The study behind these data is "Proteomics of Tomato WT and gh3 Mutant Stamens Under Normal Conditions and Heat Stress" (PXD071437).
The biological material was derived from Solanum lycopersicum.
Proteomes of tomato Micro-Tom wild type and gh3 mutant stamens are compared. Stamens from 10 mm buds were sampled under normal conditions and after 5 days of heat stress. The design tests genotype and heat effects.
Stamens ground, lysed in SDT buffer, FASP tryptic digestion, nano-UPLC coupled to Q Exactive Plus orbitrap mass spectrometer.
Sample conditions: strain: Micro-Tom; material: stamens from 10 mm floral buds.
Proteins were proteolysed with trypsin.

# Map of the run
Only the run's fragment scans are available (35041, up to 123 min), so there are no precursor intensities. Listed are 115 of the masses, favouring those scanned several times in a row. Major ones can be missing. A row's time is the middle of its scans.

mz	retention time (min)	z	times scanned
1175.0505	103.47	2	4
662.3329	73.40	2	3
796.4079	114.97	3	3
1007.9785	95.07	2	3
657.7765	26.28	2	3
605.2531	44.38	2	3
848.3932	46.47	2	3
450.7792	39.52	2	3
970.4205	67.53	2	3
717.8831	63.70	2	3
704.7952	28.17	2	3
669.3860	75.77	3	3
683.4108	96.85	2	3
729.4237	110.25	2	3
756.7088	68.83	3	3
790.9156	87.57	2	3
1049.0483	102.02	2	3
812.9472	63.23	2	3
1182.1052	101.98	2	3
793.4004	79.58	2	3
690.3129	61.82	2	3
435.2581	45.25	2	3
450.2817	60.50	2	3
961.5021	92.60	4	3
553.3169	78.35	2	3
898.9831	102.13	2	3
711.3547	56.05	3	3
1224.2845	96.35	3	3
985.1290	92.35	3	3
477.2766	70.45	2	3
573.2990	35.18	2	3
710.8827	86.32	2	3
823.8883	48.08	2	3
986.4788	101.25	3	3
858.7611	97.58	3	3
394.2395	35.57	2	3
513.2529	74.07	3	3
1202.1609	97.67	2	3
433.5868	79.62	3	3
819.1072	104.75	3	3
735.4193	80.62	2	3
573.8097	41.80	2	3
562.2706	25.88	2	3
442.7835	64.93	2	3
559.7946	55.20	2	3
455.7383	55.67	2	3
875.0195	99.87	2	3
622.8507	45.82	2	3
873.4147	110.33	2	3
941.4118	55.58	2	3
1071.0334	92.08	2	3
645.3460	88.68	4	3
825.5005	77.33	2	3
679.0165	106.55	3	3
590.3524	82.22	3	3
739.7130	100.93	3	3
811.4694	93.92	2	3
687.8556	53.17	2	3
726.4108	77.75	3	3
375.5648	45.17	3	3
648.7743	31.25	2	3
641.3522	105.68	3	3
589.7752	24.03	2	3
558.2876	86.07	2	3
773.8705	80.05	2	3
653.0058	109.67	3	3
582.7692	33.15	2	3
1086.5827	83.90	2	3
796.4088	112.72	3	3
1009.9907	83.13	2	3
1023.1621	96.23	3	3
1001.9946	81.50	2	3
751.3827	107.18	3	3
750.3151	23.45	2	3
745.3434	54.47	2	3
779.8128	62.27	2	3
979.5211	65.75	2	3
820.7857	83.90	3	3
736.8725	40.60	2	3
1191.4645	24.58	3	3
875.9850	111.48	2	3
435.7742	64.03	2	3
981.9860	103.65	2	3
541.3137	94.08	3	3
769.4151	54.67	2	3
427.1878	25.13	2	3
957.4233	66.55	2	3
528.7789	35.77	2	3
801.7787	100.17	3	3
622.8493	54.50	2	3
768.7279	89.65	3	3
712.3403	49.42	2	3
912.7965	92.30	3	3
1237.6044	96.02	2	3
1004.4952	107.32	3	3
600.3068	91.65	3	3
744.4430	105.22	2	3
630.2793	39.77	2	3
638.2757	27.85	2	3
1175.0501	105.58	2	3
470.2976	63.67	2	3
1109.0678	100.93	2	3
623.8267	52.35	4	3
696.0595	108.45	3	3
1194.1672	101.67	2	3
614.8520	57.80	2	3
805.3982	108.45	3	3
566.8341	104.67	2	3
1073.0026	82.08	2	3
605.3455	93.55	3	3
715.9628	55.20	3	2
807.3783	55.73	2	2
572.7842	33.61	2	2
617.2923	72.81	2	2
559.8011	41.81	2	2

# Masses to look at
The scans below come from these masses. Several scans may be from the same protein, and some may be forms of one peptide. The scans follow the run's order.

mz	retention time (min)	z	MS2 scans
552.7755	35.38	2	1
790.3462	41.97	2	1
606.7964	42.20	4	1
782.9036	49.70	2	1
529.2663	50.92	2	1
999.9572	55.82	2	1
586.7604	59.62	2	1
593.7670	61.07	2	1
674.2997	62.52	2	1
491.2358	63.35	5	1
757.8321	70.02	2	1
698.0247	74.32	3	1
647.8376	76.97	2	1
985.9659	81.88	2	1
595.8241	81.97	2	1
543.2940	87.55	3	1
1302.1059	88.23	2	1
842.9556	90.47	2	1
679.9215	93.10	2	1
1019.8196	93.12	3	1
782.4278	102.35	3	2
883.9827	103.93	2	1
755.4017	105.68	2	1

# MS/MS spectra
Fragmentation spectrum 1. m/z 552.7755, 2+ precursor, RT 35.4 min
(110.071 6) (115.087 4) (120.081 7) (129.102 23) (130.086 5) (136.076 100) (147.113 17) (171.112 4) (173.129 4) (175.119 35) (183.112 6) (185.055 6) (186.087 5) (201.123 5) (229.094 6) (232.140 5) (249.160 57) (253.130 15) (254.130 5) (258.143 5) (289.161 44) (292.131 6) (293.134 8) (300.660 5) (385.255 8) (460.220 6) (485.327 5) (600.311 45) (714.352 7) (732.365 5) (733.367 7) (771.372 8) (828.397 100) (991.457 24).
Call: LYGGNPVDNR, 99%
Annotation: immonium Y 136.076, y1 175.119, internal-GGN 229.094, a2 249.160, y2 289.161, y5²⁺ 300.660, y5 600.311, y6 714.352, y7 771.372, y8 828.397, y9 991.457

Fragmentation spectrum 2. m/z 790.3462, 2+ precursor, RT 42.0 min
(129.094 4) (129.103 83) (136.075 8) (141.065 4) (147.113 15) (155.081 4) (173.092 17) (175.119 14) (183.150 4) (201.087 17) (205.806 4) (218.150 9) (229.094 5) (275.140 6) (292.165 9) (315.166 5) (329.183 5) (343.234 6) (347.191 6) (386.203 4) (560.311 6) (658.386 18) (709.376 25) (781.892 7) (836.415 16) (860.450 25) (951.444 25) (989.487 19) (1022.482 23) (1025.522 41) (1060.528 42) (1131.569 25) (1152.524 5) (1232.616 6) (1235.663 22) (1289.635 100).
Call: AEGGNEADFENVEAK, 99%
Annotation: y1-H2O 129.103, y1 147.113, a2 173.092, b2 201.087, y2 218.150, internal-GGN 229.094, y3-H2O 329.183, y3 347.191, y5 560.311, y7 836.415, y8 951.444, y9 1022.482
Probably mixed in: YKGTAAESDLQLER, charge 2, m/z 790.90; its peaks: y1 175.119, b2 292.165, y5 658.386, y7 860.450, y8 989.487, y9 1060.528, y10 1131.569, y11 1232.616, y12 1289.635

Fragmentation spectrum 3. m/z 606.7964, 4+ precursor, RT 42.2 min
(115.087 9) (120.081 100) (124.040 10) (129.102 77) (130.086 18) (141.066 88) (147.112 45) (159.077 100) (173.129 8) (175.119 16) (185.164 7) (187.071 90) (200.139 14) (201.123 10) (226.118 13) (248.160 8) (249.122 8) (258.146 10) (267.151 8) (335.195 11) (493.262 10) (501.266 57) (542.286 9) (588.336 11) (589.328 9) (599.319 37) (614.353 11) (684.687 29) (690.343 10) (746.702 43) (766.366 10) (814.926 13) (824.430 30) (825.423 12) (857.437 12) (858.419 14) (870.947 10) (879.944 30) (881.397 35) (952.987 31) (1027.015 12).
Call: no confident match

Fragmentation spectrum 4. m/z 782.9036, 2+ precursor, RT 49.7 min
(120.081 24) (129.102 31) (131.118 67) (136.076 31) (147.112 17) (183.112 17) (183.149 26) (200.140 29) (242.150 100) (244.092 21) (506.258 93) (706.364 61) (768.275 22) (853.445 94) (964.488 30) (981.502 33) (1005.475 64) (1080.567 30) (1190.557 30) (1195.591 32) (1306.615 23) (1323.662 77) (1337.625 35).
Call: LQQDVQFTVGQSSK, 99%
Annotation: immonium F 120.081, y1-H2O 129.102, y1 147.112, b2 242.150, internal-QD 244.092, y5 506.258, y7 706.364, y8 853.445, y9-NH3 964.488, y9 981.502, y10 1080.567, y11 1195.591, y12-NH3 1306.615, y12 1323.662

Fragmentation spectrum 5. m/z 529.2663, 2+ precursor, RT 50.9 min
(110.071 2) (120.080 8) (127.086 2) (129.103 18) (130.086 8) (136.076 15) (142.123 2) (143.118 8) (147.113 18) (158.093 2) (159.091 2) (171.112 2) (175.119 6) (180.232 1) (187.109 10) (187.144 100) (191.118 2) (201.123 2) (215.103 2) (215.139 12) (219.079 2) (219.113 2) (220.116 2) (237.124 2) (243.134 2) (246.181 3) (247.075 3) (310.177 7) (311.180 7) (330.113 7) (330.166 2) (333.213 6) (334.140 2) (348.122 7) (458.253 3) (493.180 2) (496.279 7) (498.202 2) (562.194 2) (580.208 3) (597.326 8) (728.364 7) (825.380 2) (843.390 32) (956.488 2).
Call: TLDMTYSVK, 99%
Annotation: y1-H2O 129.103, y1-NH3 130.086, immonium Y 136.076, y1 147.113, internal-SV 187.109, a2 187.144, b2 215.139, internal-DM-CO 219.079, y2 246.181, internal-DM 247.075, internal-DMT-H2O 330.113, b3 330.166, y3 333.213, internal-DMT 348.122, y4 496.279, y5 597.326, y6 728.364, y7-H2O 825.380, y7 843.390

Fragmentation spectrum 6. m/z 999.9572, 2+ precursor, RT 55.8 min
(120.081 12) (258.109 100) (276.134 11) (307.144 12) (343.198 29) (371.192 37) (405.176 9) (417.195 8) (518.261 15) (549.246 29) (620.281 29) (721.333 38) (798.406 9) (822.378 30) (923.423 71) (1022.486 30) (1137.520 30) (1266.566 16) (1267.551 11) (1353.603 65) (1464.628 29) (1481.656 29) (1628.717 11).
Call: AADLFQSEDVTTTANQC[Carbamidomethyl]K, 99%
Annotation: immonium F 120.081, b3 258.109, internal-FQ 276.134, y2 307.144, a4 343.198, b4 371.192, y3-H2O 417.195, b5 518.261, y4 549.246, y5 620.281, y6 721.333, y7 822.378, y8 923.423, y9 1022.486, y10 1137.520, y11 1266.566, y12 1353.603, y13-NH3 1464.628, y13 1481.656, y14 1628.717

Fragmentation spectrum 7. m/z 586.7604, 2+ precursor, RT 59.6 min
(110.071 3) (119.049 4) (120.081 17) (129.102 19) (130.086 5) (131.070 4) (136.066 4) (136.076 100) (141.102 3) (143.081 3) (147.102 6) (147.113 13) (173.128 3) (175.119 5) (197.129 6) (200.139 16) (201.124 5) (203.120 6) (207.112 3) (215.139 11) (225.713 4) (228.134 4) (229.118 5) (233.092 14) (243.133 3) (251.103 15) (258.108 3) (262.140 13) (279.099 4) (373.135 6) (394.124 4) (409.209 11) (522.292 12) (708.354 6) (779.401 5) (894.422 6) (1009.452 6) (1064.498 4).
Call: YDDAADLFDK, 99%
Annotation: immonium F 120.081, y1-H2O 129.102, y1-NH3 130.086, immonium Y 136.076, internal-AA 143.081, y1 147.113, internal-DL-CO 201.124, internal-DL 229.118, a2 251.103, internal-DAA 258.108, y2 262.140, b2 279.099, internal-DDAA 373.135, b3 394.124, y3 409.209, y4 522.292, y6 708.354, y7 779.401, y8 894.422, y9 1009.452

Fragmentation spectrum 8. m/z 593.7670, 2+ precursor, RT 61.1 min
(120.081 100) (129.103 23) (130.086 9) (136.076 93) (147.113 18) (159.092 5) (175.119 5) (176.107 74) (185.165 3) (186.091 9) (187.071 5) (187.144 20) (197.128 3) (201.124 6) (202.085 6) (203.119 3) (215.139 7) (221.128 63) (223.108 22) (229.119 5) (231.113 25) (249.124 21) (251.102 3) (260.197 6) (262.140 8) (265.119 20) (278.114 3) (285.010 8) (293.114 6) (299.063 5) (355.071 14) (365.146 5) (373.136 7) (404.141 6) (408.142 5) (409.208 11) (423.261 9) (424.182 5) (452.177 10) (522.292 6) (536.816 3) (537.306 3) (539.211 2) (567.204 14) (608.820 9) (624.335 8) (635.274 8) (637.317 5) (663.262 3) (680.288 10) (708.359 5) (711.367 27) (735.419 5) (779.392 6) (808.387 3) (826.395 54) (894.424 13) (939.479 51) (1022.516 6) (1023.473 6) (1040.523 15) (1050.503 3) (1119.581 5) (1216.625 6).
Call: YEDAADLFDK, 99%
Annotation: immonium F 120.081, y1-H2O 129.103, y1-NH3 130.086, immonium Y 136.076, y1 147.113, y2 262.140, a2 265.119, b2 293.114, internal-DAAD 373.136, b3 408.142, y3 409.208, y4 522.292, y5 637.317, y6 708.359, y7 779.392, y8 894.424, y9 1023.473

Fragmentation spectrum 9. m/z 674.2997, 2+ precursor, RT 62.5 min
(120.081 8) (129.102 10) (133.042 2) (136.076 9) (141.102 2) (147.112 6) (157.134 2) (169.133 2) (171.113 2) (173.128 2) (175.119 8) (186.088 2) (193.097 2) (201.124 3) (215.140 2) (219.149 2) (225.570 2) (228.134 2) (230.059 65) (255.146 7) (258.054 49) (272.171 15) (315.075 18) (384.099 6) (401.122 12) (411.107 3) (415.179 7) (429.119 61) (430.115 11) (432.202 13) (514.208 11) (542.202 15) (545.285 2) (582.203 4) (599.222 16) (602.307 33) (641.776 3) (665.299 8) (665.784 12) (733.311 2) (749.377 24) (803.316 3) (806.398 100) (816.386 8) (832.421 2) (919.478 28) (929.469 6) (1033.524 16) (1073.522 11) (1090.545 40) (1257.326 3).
Call: unidentified

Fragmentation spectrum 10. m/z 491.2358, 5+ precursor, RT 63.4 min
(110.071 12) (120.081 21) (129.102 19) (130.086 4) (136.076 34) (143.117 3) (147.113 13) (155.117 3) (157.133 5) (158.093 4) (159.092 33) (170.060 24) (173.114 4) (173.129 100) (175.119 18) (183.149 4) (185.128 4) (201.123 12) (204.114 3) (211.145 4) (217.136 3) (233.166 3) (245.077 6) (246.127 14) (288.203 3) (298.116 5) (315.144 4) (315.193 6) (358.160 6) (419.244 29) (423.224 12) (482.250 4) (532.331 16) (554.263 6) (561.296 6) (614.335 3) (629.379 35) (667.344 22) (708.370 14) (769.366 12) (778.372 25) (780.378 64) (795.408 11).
Call: unidentified

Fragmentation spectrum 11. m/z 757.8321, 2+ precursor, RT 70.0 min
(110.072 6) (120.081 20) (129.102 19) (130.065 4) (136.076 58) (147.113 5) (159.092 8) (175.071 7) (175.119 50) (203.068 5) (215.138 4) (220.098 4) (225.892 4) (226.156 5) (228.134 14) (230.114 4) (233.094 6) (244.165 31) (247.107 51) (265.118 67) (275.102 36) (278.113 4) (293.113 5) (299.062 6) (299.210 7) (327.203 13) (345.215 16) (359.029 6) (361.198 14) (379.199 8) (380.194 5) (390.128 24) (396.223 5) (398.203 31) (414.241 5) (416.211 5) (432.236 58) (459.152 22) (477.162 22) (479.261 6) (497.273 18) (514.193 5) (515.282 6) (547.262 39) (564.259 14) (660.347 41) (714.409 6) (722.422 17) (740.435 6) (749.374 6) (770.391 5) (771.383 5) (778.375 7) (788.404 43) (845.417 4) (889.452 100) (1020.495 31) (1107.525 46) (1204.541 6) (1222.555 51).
Call: EYDSMTQLDAWR, 99%
Annotation: immonium Y 136.076, immonium W 159.092, internal-DS-CO 175.071, y1 175.119, internal-DS 203.068, internal-TQ 230.114, internal-MT 233.094, a2 265.118, b2-H2O 275.102, b2 293.113, y2 361.198, b3-H2O 390.128, y3 432.236, b4-H2O 477.162, y4 547.262, y5 660.347, y6-H2O 770.391, y6-NH3 771.383, y6 788.404, y7 889.452, y8 1020.495, y9 1107.525, y10-H2O 1204.541, y10 1222.555

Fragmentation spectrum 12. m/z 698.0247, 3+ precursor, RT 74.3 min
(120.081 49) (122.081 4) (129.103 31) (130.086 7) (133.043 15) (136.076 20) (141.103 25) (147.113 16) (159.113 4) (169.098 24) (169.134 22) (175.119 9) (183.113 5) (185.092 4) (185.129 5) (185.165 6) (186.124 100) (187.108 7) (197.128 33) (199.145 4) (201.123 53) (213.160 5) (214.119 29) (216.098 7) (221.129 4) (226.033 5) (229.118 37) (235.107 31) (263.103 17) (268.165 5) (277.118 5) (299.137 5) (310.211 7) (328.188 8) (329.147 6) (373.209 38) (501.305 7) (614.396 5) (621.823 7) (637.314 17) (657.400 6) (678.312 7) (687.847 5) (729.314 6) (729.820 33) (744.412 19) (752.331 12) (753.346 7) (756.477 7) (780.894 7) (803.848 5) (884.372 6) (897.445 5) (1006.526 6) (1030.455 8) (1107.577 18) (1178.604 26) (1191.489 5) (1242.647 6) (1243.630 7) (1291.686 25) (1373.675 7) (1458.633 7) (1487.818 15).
Call: NVDFEPVLATNYDLKPEK, 99%
Annotation: immonium F 120.081, y1-H2O 129.103, y1-NH3 130.086, immonium Y 136.076, y1 147.113, internal-PV-CO 169.134, internal-LA 185.129, internal-VL-CO 185.165, a2 186.124, y3²⁺ 187.108, internal-PV 197.128, internal-DL-CO 201.123, internal-VL 213.160, b2 214.119, internal-TN 216.098, internal-DL 229.118, internal-DF-CO 235.107, internal-DF 263.103, internal-FE 277.118, internal-PVL 310.211, b3 329.147, y3 373.209, y4 501.305, y5 614.396, y13²⁺ 744.412, b8-NH3 897.445, y8 1006.526, y9 1107.577, y10 1178.604, y11 1291.686, y13 1487.818

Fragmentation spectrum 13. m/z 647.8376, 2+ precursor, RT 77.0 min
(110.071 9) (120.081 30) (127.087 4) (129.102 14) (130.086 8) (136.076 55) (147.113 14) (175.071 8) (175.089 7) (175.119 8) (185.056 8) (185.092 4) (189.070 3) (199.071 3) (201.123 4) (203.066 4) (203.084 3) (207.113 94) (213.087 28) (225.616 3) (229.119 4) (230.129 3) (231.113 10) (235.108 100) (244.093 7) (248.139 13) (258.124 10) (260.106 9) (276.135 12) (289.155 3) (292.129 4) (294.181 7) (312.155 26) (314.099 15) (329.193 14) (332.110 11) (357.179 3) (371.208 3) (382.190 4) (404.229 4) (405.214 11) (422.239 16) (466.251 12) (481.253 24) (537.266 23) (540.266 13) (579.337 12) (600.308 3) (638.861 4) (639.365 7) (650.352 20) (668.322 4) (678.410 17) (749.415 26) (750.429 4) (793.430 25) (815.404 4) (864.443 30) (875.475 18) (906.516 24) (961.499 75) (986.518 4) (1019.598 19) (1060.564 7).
Call: AYVPDVIDQFK, 99%
Annotation: immonium F 120.081, y1-H2O 129.102, y1-NH3 130.086, immonium Y 136.076, y1 147.113, internal-PD-CO 185.092, internal-ID-CO 201.123, a2 207.113, internal-PD 213.087, internal-ID 229.119, b2 235.108, internal-DQ 244.093, y2 294.181, internal-VPD 312.155, internal-IDQ 357.179, y3-H2O 404.229, y3-NH3 405.214, y3 422.239, y8²⁺ 481.253, y4 537.266, internal-PDVID 540.266, y5 650.352, internal-PDVIDQ 668.322, y6 749.415, y7 864.443, y8 961.499, y9 1060.564
Probably mixed in: QFIIDVLHPGR, charge 2, m/z 647.87; its peaks: y1 175.119, b2 276.135, y3 329.193, y4 466.251, y5 579.337, y7 793.430, y8 906.516, y9 1019.598

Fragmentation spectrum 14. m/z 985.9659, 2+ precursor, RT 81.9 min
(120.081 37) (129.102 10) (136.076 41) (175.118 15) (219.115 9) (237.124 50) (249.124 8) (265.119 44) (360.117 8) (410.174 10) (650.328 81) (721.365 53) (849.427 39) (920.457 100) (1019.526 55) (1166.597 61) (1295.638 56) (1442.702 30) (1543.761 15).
Call: TYYTFEFVAQAPNYTR, 99%
Annotation: immonium F 120.081, immonium Y 136.076, y1 175.118, a2 237.124, internal-TF 249.124, b2 265.119, b3-H2O 410.174, y5 650.328, y6 721.365, y7 849.427, y8 920.457, y9 1019.526, y10 1166.597, y11 1295.638, y12 1442.702, y13 1543.761

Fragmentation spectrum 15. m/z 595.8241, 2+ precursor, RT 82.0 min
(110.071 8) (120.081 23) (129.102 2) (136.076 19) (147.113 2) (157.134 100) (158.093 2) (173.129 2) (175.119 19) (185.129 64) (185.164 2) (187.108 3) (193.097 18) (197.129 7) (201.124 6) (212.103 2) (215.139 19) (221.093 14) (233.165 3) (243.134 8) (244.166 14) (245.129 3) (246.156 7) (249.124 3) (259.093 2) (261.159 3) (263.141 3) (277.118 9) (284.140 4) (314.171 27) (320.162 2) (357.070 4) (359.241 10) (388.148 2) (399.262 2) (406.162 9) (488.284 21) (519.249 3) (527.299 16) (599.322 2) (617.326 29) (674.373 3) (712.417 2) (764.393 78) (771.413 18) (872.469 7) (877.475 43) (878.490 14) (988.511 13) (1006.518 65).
Call: AIEIFEEIAR, 99%
Annotation: immonium F 120.081, a2 157.134, y1-NH3 158.093, y1 175.119, b2 185.129, internal-IE-CO 215.139, internal-IF-CO 233.165, internal-IE 243.134, y2 246.156, internal-FE-CO 249.124, internal-EE 259.093, internal-IF 261.159, internal-FE 277.118, b3 314.171, y3 359.241, internal-FEE-H2O 388.148, internal-FEE 406.162, y4 488.284, internal-EIFE 519.249, y5 617.326, y6 764.393, y7 877.475, y8-H2O 988.511, y8 1006.518

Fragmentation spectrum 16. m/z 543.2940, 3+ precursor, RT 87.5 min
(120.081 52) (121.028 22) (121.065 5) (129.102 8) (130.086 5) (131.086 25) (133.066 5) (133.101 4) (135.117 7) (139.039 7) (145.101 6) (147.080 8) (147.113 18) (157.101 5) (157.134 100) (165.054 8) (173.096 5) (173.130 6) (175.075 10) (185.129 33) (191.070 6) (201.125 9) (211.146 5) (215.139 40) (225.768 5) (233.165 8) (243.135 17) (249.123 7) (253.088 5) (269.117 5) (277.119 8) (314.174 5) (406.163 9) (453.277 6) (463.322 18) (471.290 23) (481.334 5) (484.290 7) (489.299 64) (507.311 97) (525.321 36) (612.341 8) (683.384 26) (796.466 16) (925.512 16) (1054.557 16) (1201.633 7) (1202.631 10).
Call: AIEIFEEIAQHSIK, 99%
Annotation: immonium F 120.081, y1-H2O 129.102, y1-NH3 130.086, y1 147.113, a2 157.134, b2 185.129, b3 314.174, internal-FEE 406.163, y4 484.290, y5 612.341, y6 683.384, y7 796.466, y8 925.512, y9 1054.557, y10 1201.633, y10 M+1 1202.631

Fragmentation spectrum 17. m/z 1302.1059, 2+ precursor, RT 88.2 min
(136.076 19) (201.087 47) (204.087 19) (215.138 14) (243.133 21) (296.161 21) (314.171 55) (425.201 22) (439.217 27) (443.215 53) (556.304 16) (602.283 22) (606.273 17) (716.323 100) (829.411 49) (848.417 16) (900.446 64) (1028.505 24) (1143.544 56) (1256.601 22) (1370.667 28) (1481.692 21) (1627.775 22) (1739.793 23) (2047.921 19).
Call: EIAELYEQEQNLDQAINYYEK, 99%
Annotation: immonium Y 136.076, internal-AE 201.087, a2 215.138, b2 243.133, b3-H2O 296.161, b3 314.171, b4-H2O 425.201, y3 439.217, b4 443.215, b5 556.304, y4 602.283, y5 716.323, y6 829.411, b7 848.417, y7 900.446, y8 1028.505, y9 1143.544, y10 1256.601, y11 1370.667, y12-NH3 1481.692, y13 1627.775, y16 2047.921

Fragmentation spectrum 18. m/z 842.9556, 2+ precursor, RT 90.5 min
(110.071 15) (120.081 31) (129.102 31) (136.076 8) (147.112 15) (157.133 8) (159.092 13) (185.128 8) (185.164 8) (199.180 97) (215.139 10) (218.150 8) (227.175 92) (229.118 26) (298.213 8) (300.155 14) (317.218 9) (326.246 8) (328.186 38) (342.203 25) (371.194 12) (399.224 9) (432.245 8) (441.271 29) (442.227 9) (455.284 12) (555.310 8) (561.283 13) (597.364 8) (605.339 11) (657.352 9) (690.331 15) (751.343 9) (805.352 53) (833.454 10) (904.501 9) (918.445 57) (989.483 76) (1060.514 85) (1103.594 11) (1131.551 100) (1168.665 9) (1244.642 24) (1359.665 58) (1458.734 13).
Call: LLVDLAAAIDEEDVAK, 99%
Annotation: y1-H2O 129.102, y1 147.112, internal-LA-CO 157.133, internal-LA 185.128, a2 199.180, y2 218.150, b2 227.175, internal-DL 229.118, internal-DLA 300.155, y3 317.218, b3 326.246, internal-LVD 328.186, internal-DLAA 371.194, internal-VDLA 399.224, y4 432.245, b4 441.271, y5 561.283, y6 690.331, y7 805.352, y8 918.445, y9 989.483, y10 1060.514, y11 1131.551, y12 1244.642, y13 1359.665, y14 1458.734

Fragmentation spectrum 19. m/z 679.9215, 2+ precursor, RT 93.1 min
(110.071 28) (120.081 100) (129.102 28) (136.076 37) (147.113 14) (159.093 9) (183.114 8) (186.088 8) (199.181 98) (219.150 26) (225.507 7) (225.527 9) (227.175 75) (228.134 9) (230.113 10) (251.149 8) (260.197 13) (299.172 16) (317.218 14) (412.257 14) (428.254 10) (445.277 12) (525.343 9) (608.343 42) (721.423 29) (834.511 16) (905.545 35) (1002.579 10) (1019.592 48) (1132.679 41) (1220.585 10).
Call: ILLNALLYQGIK, 99%
Annotation: y1-H2O 129.102, immonium Y 136.076, y1 147.113, internal-NA 186.088, a2 199.181, b2 227.175, internal-LN 228.134, y2 260.197, internal-LNA 299.172, y3 317.218, internal-LLNA 412.257, y4-NH3 428.254, y4 445.277, b5 525.343, y5 608.343, y6 721.423, y7 834.511, y8 905.545, y9 1019.592, y10 1132.679

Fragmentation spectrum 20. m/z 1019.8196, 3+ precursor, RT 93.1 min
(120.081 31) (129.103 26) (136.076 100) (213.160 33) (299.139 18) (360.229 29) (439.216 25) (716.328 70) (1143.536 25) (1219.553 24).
Relative to scan 17, this peptide measures about 454.24 Da heavier. Shared peaks include that scan's y3, y5 and y9.
Call: YYKEIAELYEQEQNLDQAINYYEK, 60% / something unlisted, 40%
Annotation: y1-H2O 129.103, immonium Y 136.076, a2 299.139, y3 439.216, y5 716.328, y9 1143.536

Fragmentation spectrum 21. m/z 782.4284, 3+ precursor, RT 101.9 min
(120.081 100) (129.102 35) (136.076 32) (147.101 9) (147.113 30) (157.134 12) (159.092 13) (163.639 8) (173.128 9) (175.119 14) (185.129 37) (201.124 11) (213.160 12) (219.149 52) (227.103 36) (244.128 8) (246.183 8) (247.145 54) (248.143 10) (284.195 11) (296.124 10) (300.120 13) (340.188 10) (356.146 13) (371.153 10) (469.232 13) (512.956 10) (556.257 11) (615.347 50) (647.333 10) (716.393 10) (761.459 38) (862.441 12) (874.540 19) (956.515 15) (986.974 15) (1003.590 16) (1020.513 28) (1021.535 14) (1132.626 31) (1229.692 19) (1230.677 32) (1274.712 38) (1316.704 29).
Call: no peptide assigned
A peptide near this m/z would explain some peaks: VFSPEEISAMILVK, charge 2, m/z 781.93; its peaks: y1 147.113, y2 246.183, b2 247.145, y7 761.459, y8 874.540, y9 1003.590, y10 1132.626, y12 1316.704

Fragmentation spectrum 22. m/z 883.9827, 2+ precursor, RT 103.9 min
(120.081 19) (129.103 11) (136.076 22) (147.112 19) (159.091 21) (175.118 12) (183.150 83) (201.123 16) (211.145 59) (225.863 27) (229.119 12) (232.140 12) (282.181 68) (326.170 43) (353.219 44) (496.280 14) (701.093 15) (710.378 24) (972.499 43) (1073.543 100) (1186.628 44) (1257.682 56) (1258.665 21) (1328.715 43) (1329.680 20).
Call: DLPLAALTYVDVYSVK, 99%
Annotation: y1-H2O 129.103, immonium Y 136.076, y1 147.112, internal-LP-CO 183.150, a2 201.123, internal-LP 211.145, b2 229.119, internal-PLA 282.181, b3 326.170, internal-PLAA 353.219, y4 496.280, y6 710.378, y8 972.499, y9 1073.543, y10 1186.628, y11 1257.682, y12 1328.715

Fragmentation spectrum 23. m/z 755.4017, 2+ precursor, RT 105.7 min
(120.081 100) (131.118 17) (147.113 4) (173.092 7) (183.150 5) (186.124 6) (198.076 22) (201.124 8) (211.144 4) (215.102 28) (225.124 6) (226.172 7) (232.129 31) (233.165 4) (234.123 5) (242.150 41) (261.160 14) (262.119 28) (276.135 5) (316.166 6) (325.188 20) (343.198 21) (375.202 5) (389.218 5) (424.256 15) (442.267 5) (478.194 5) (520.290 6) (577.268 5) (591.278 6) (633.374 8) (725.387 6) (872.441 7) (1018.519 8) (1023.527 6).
Call: LQTVVDSFQIFNV, 90%
Annotation: immonium F 120.081, internal-TV 201.124, y2-NH3 215.102, b2-NH3 225.124, y2 232.129, internal-IF-CO 233.165, internal-FN-CO 234.123, b2 242.150, internal-IF 261.160, internal-FN 262.119, internal-FQ 276.135, b3-H2O 325.188, b3 343.198, internal-IFN 375.202, internal-FQI 389.218, b4-H2O 424.256, b4 442.267, internal-DSFQ 478.194, b7-H2O 725.387, b9 1018.519

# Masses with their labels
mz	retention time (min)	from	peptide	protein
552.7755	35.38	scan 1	LYGGNPVDNR	Cytochrome c-552/DMSO reductase-like haem-binding domain-containing protein (A0A3Q7EP25)
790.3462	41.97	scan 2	AEGGNEADFENVEAK	Myb-like domain-containing protein (A0A3Q7IN92)
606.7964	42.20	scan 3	unknown	-
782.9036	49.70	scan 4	LQQDVQFTVGQSSK	Cytochrome c-552/DMSO reductase-like haem-binding domain-containing protein (A0A3Q7EP25)
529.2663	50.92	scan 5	TLDMTYSVK	Transmembrane 9 superfamily member (A0A3Q7IDU9)
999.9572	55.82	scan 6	AADLFQSEDVTTTANQC[Carbamidomethyl]K	Uncharacterized protein (A0A3Q7HNC6)
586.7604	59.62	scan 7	YDDAADLFDK	a variant or close relative of Uncharacterized protein (A0A3Q7HNC6)
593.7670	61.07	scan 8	YEDAADLFDK	Uncharacterized protein (A0A3Q7HNC6)
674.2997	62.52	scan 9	unknown	-
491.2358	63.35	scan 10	unknown	-
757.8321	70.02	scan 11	EYDSMTQLDAWR	Uncharacterized protein (A0A3Q7HNC6)
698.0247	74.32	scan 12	NVDFEPVLATNYDLKPEK	Myb-like domain-containing protein (A0A3Q7IN92)
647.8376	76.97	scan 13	AYVPDVIDQFK	Uncharacterized protein (A0A3Q7H918)
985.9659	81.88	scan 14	TYYTFEFVAQAPNYTR	PsbP C-terminal domain-containing protein (A0A3Q7FSS5)
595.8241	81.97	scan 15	AIEIFEEIAR	Uncharacterized protein (A0A3Q7HNC6)
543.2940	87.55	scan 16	AIEIFEEIAQHSIK	a variant or close relative of Uncharacterized protein (A0A3Q7HNC6)
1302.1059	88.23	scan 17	EIAELYEQEQNLDQAINYYEK	Uncharacterized protein (A0A3Q7HNC6)
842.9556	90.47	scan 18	LLVDLAAAIDEEDVAK	Uncharacterized protein (A0A3Q7HNC6)
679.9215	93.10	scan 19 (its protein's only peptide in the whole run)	ILLNALLYQGIK	RanBD1 domain-containing protein (A0A3Q7IPT8) (rests on one peptide)
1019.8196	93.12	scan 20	YYKEIAELYEQEQNLDQAINYYEK (uncertain)	Uncharacterized protein (A0A3Q7HNC6), if the peptide is right
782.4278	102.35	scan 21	unknown	-
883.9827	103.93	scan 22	DLPLAALTYVDVYSVK	Uncharacterized protein (A0A3Q7H918)
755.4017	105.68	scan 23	LQTVVDSFQIFNV	PsbP C-terminal domain-containing protein (A0A3Q7FSS5)

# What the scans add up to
- Scans 1 and 4: 2 peptides of Cytochrome c-552/DMSO reductase-like haem-binding domain-containing protein (LOC101251127, A0A3Q7EP25). These scans cover residues 168-177 and 262-275 of its 360 residues.
- Scans 2 and 12: 2 peptides of Myb-like domain-containing protein (LOC101259963, A0A3Q7IN92). These scans cover residues 124-141 and 239-253 of its 319 residues.
- Scans 6, 7, 8, 11, 15, 16, 17 and 18: 8 peptides of Uncharacterized protein (LOC101266422, A0A3Q7HNC6) or of its close relatives. Scan 20 may belong here too.
- Scans 13 and 22: 2 peptides of Uncharacterized protein (A0A3Q7H918). These scans cover residues 196-206 and 275-290 of its 734 residues.
- Scans 14 and 23: 2 peptides of PsbP C-terminal domain-containing protein (LOC101259227, A0A3Q7FSS5). These scans cover residues 187-202 and 234-246 of its 246 residues.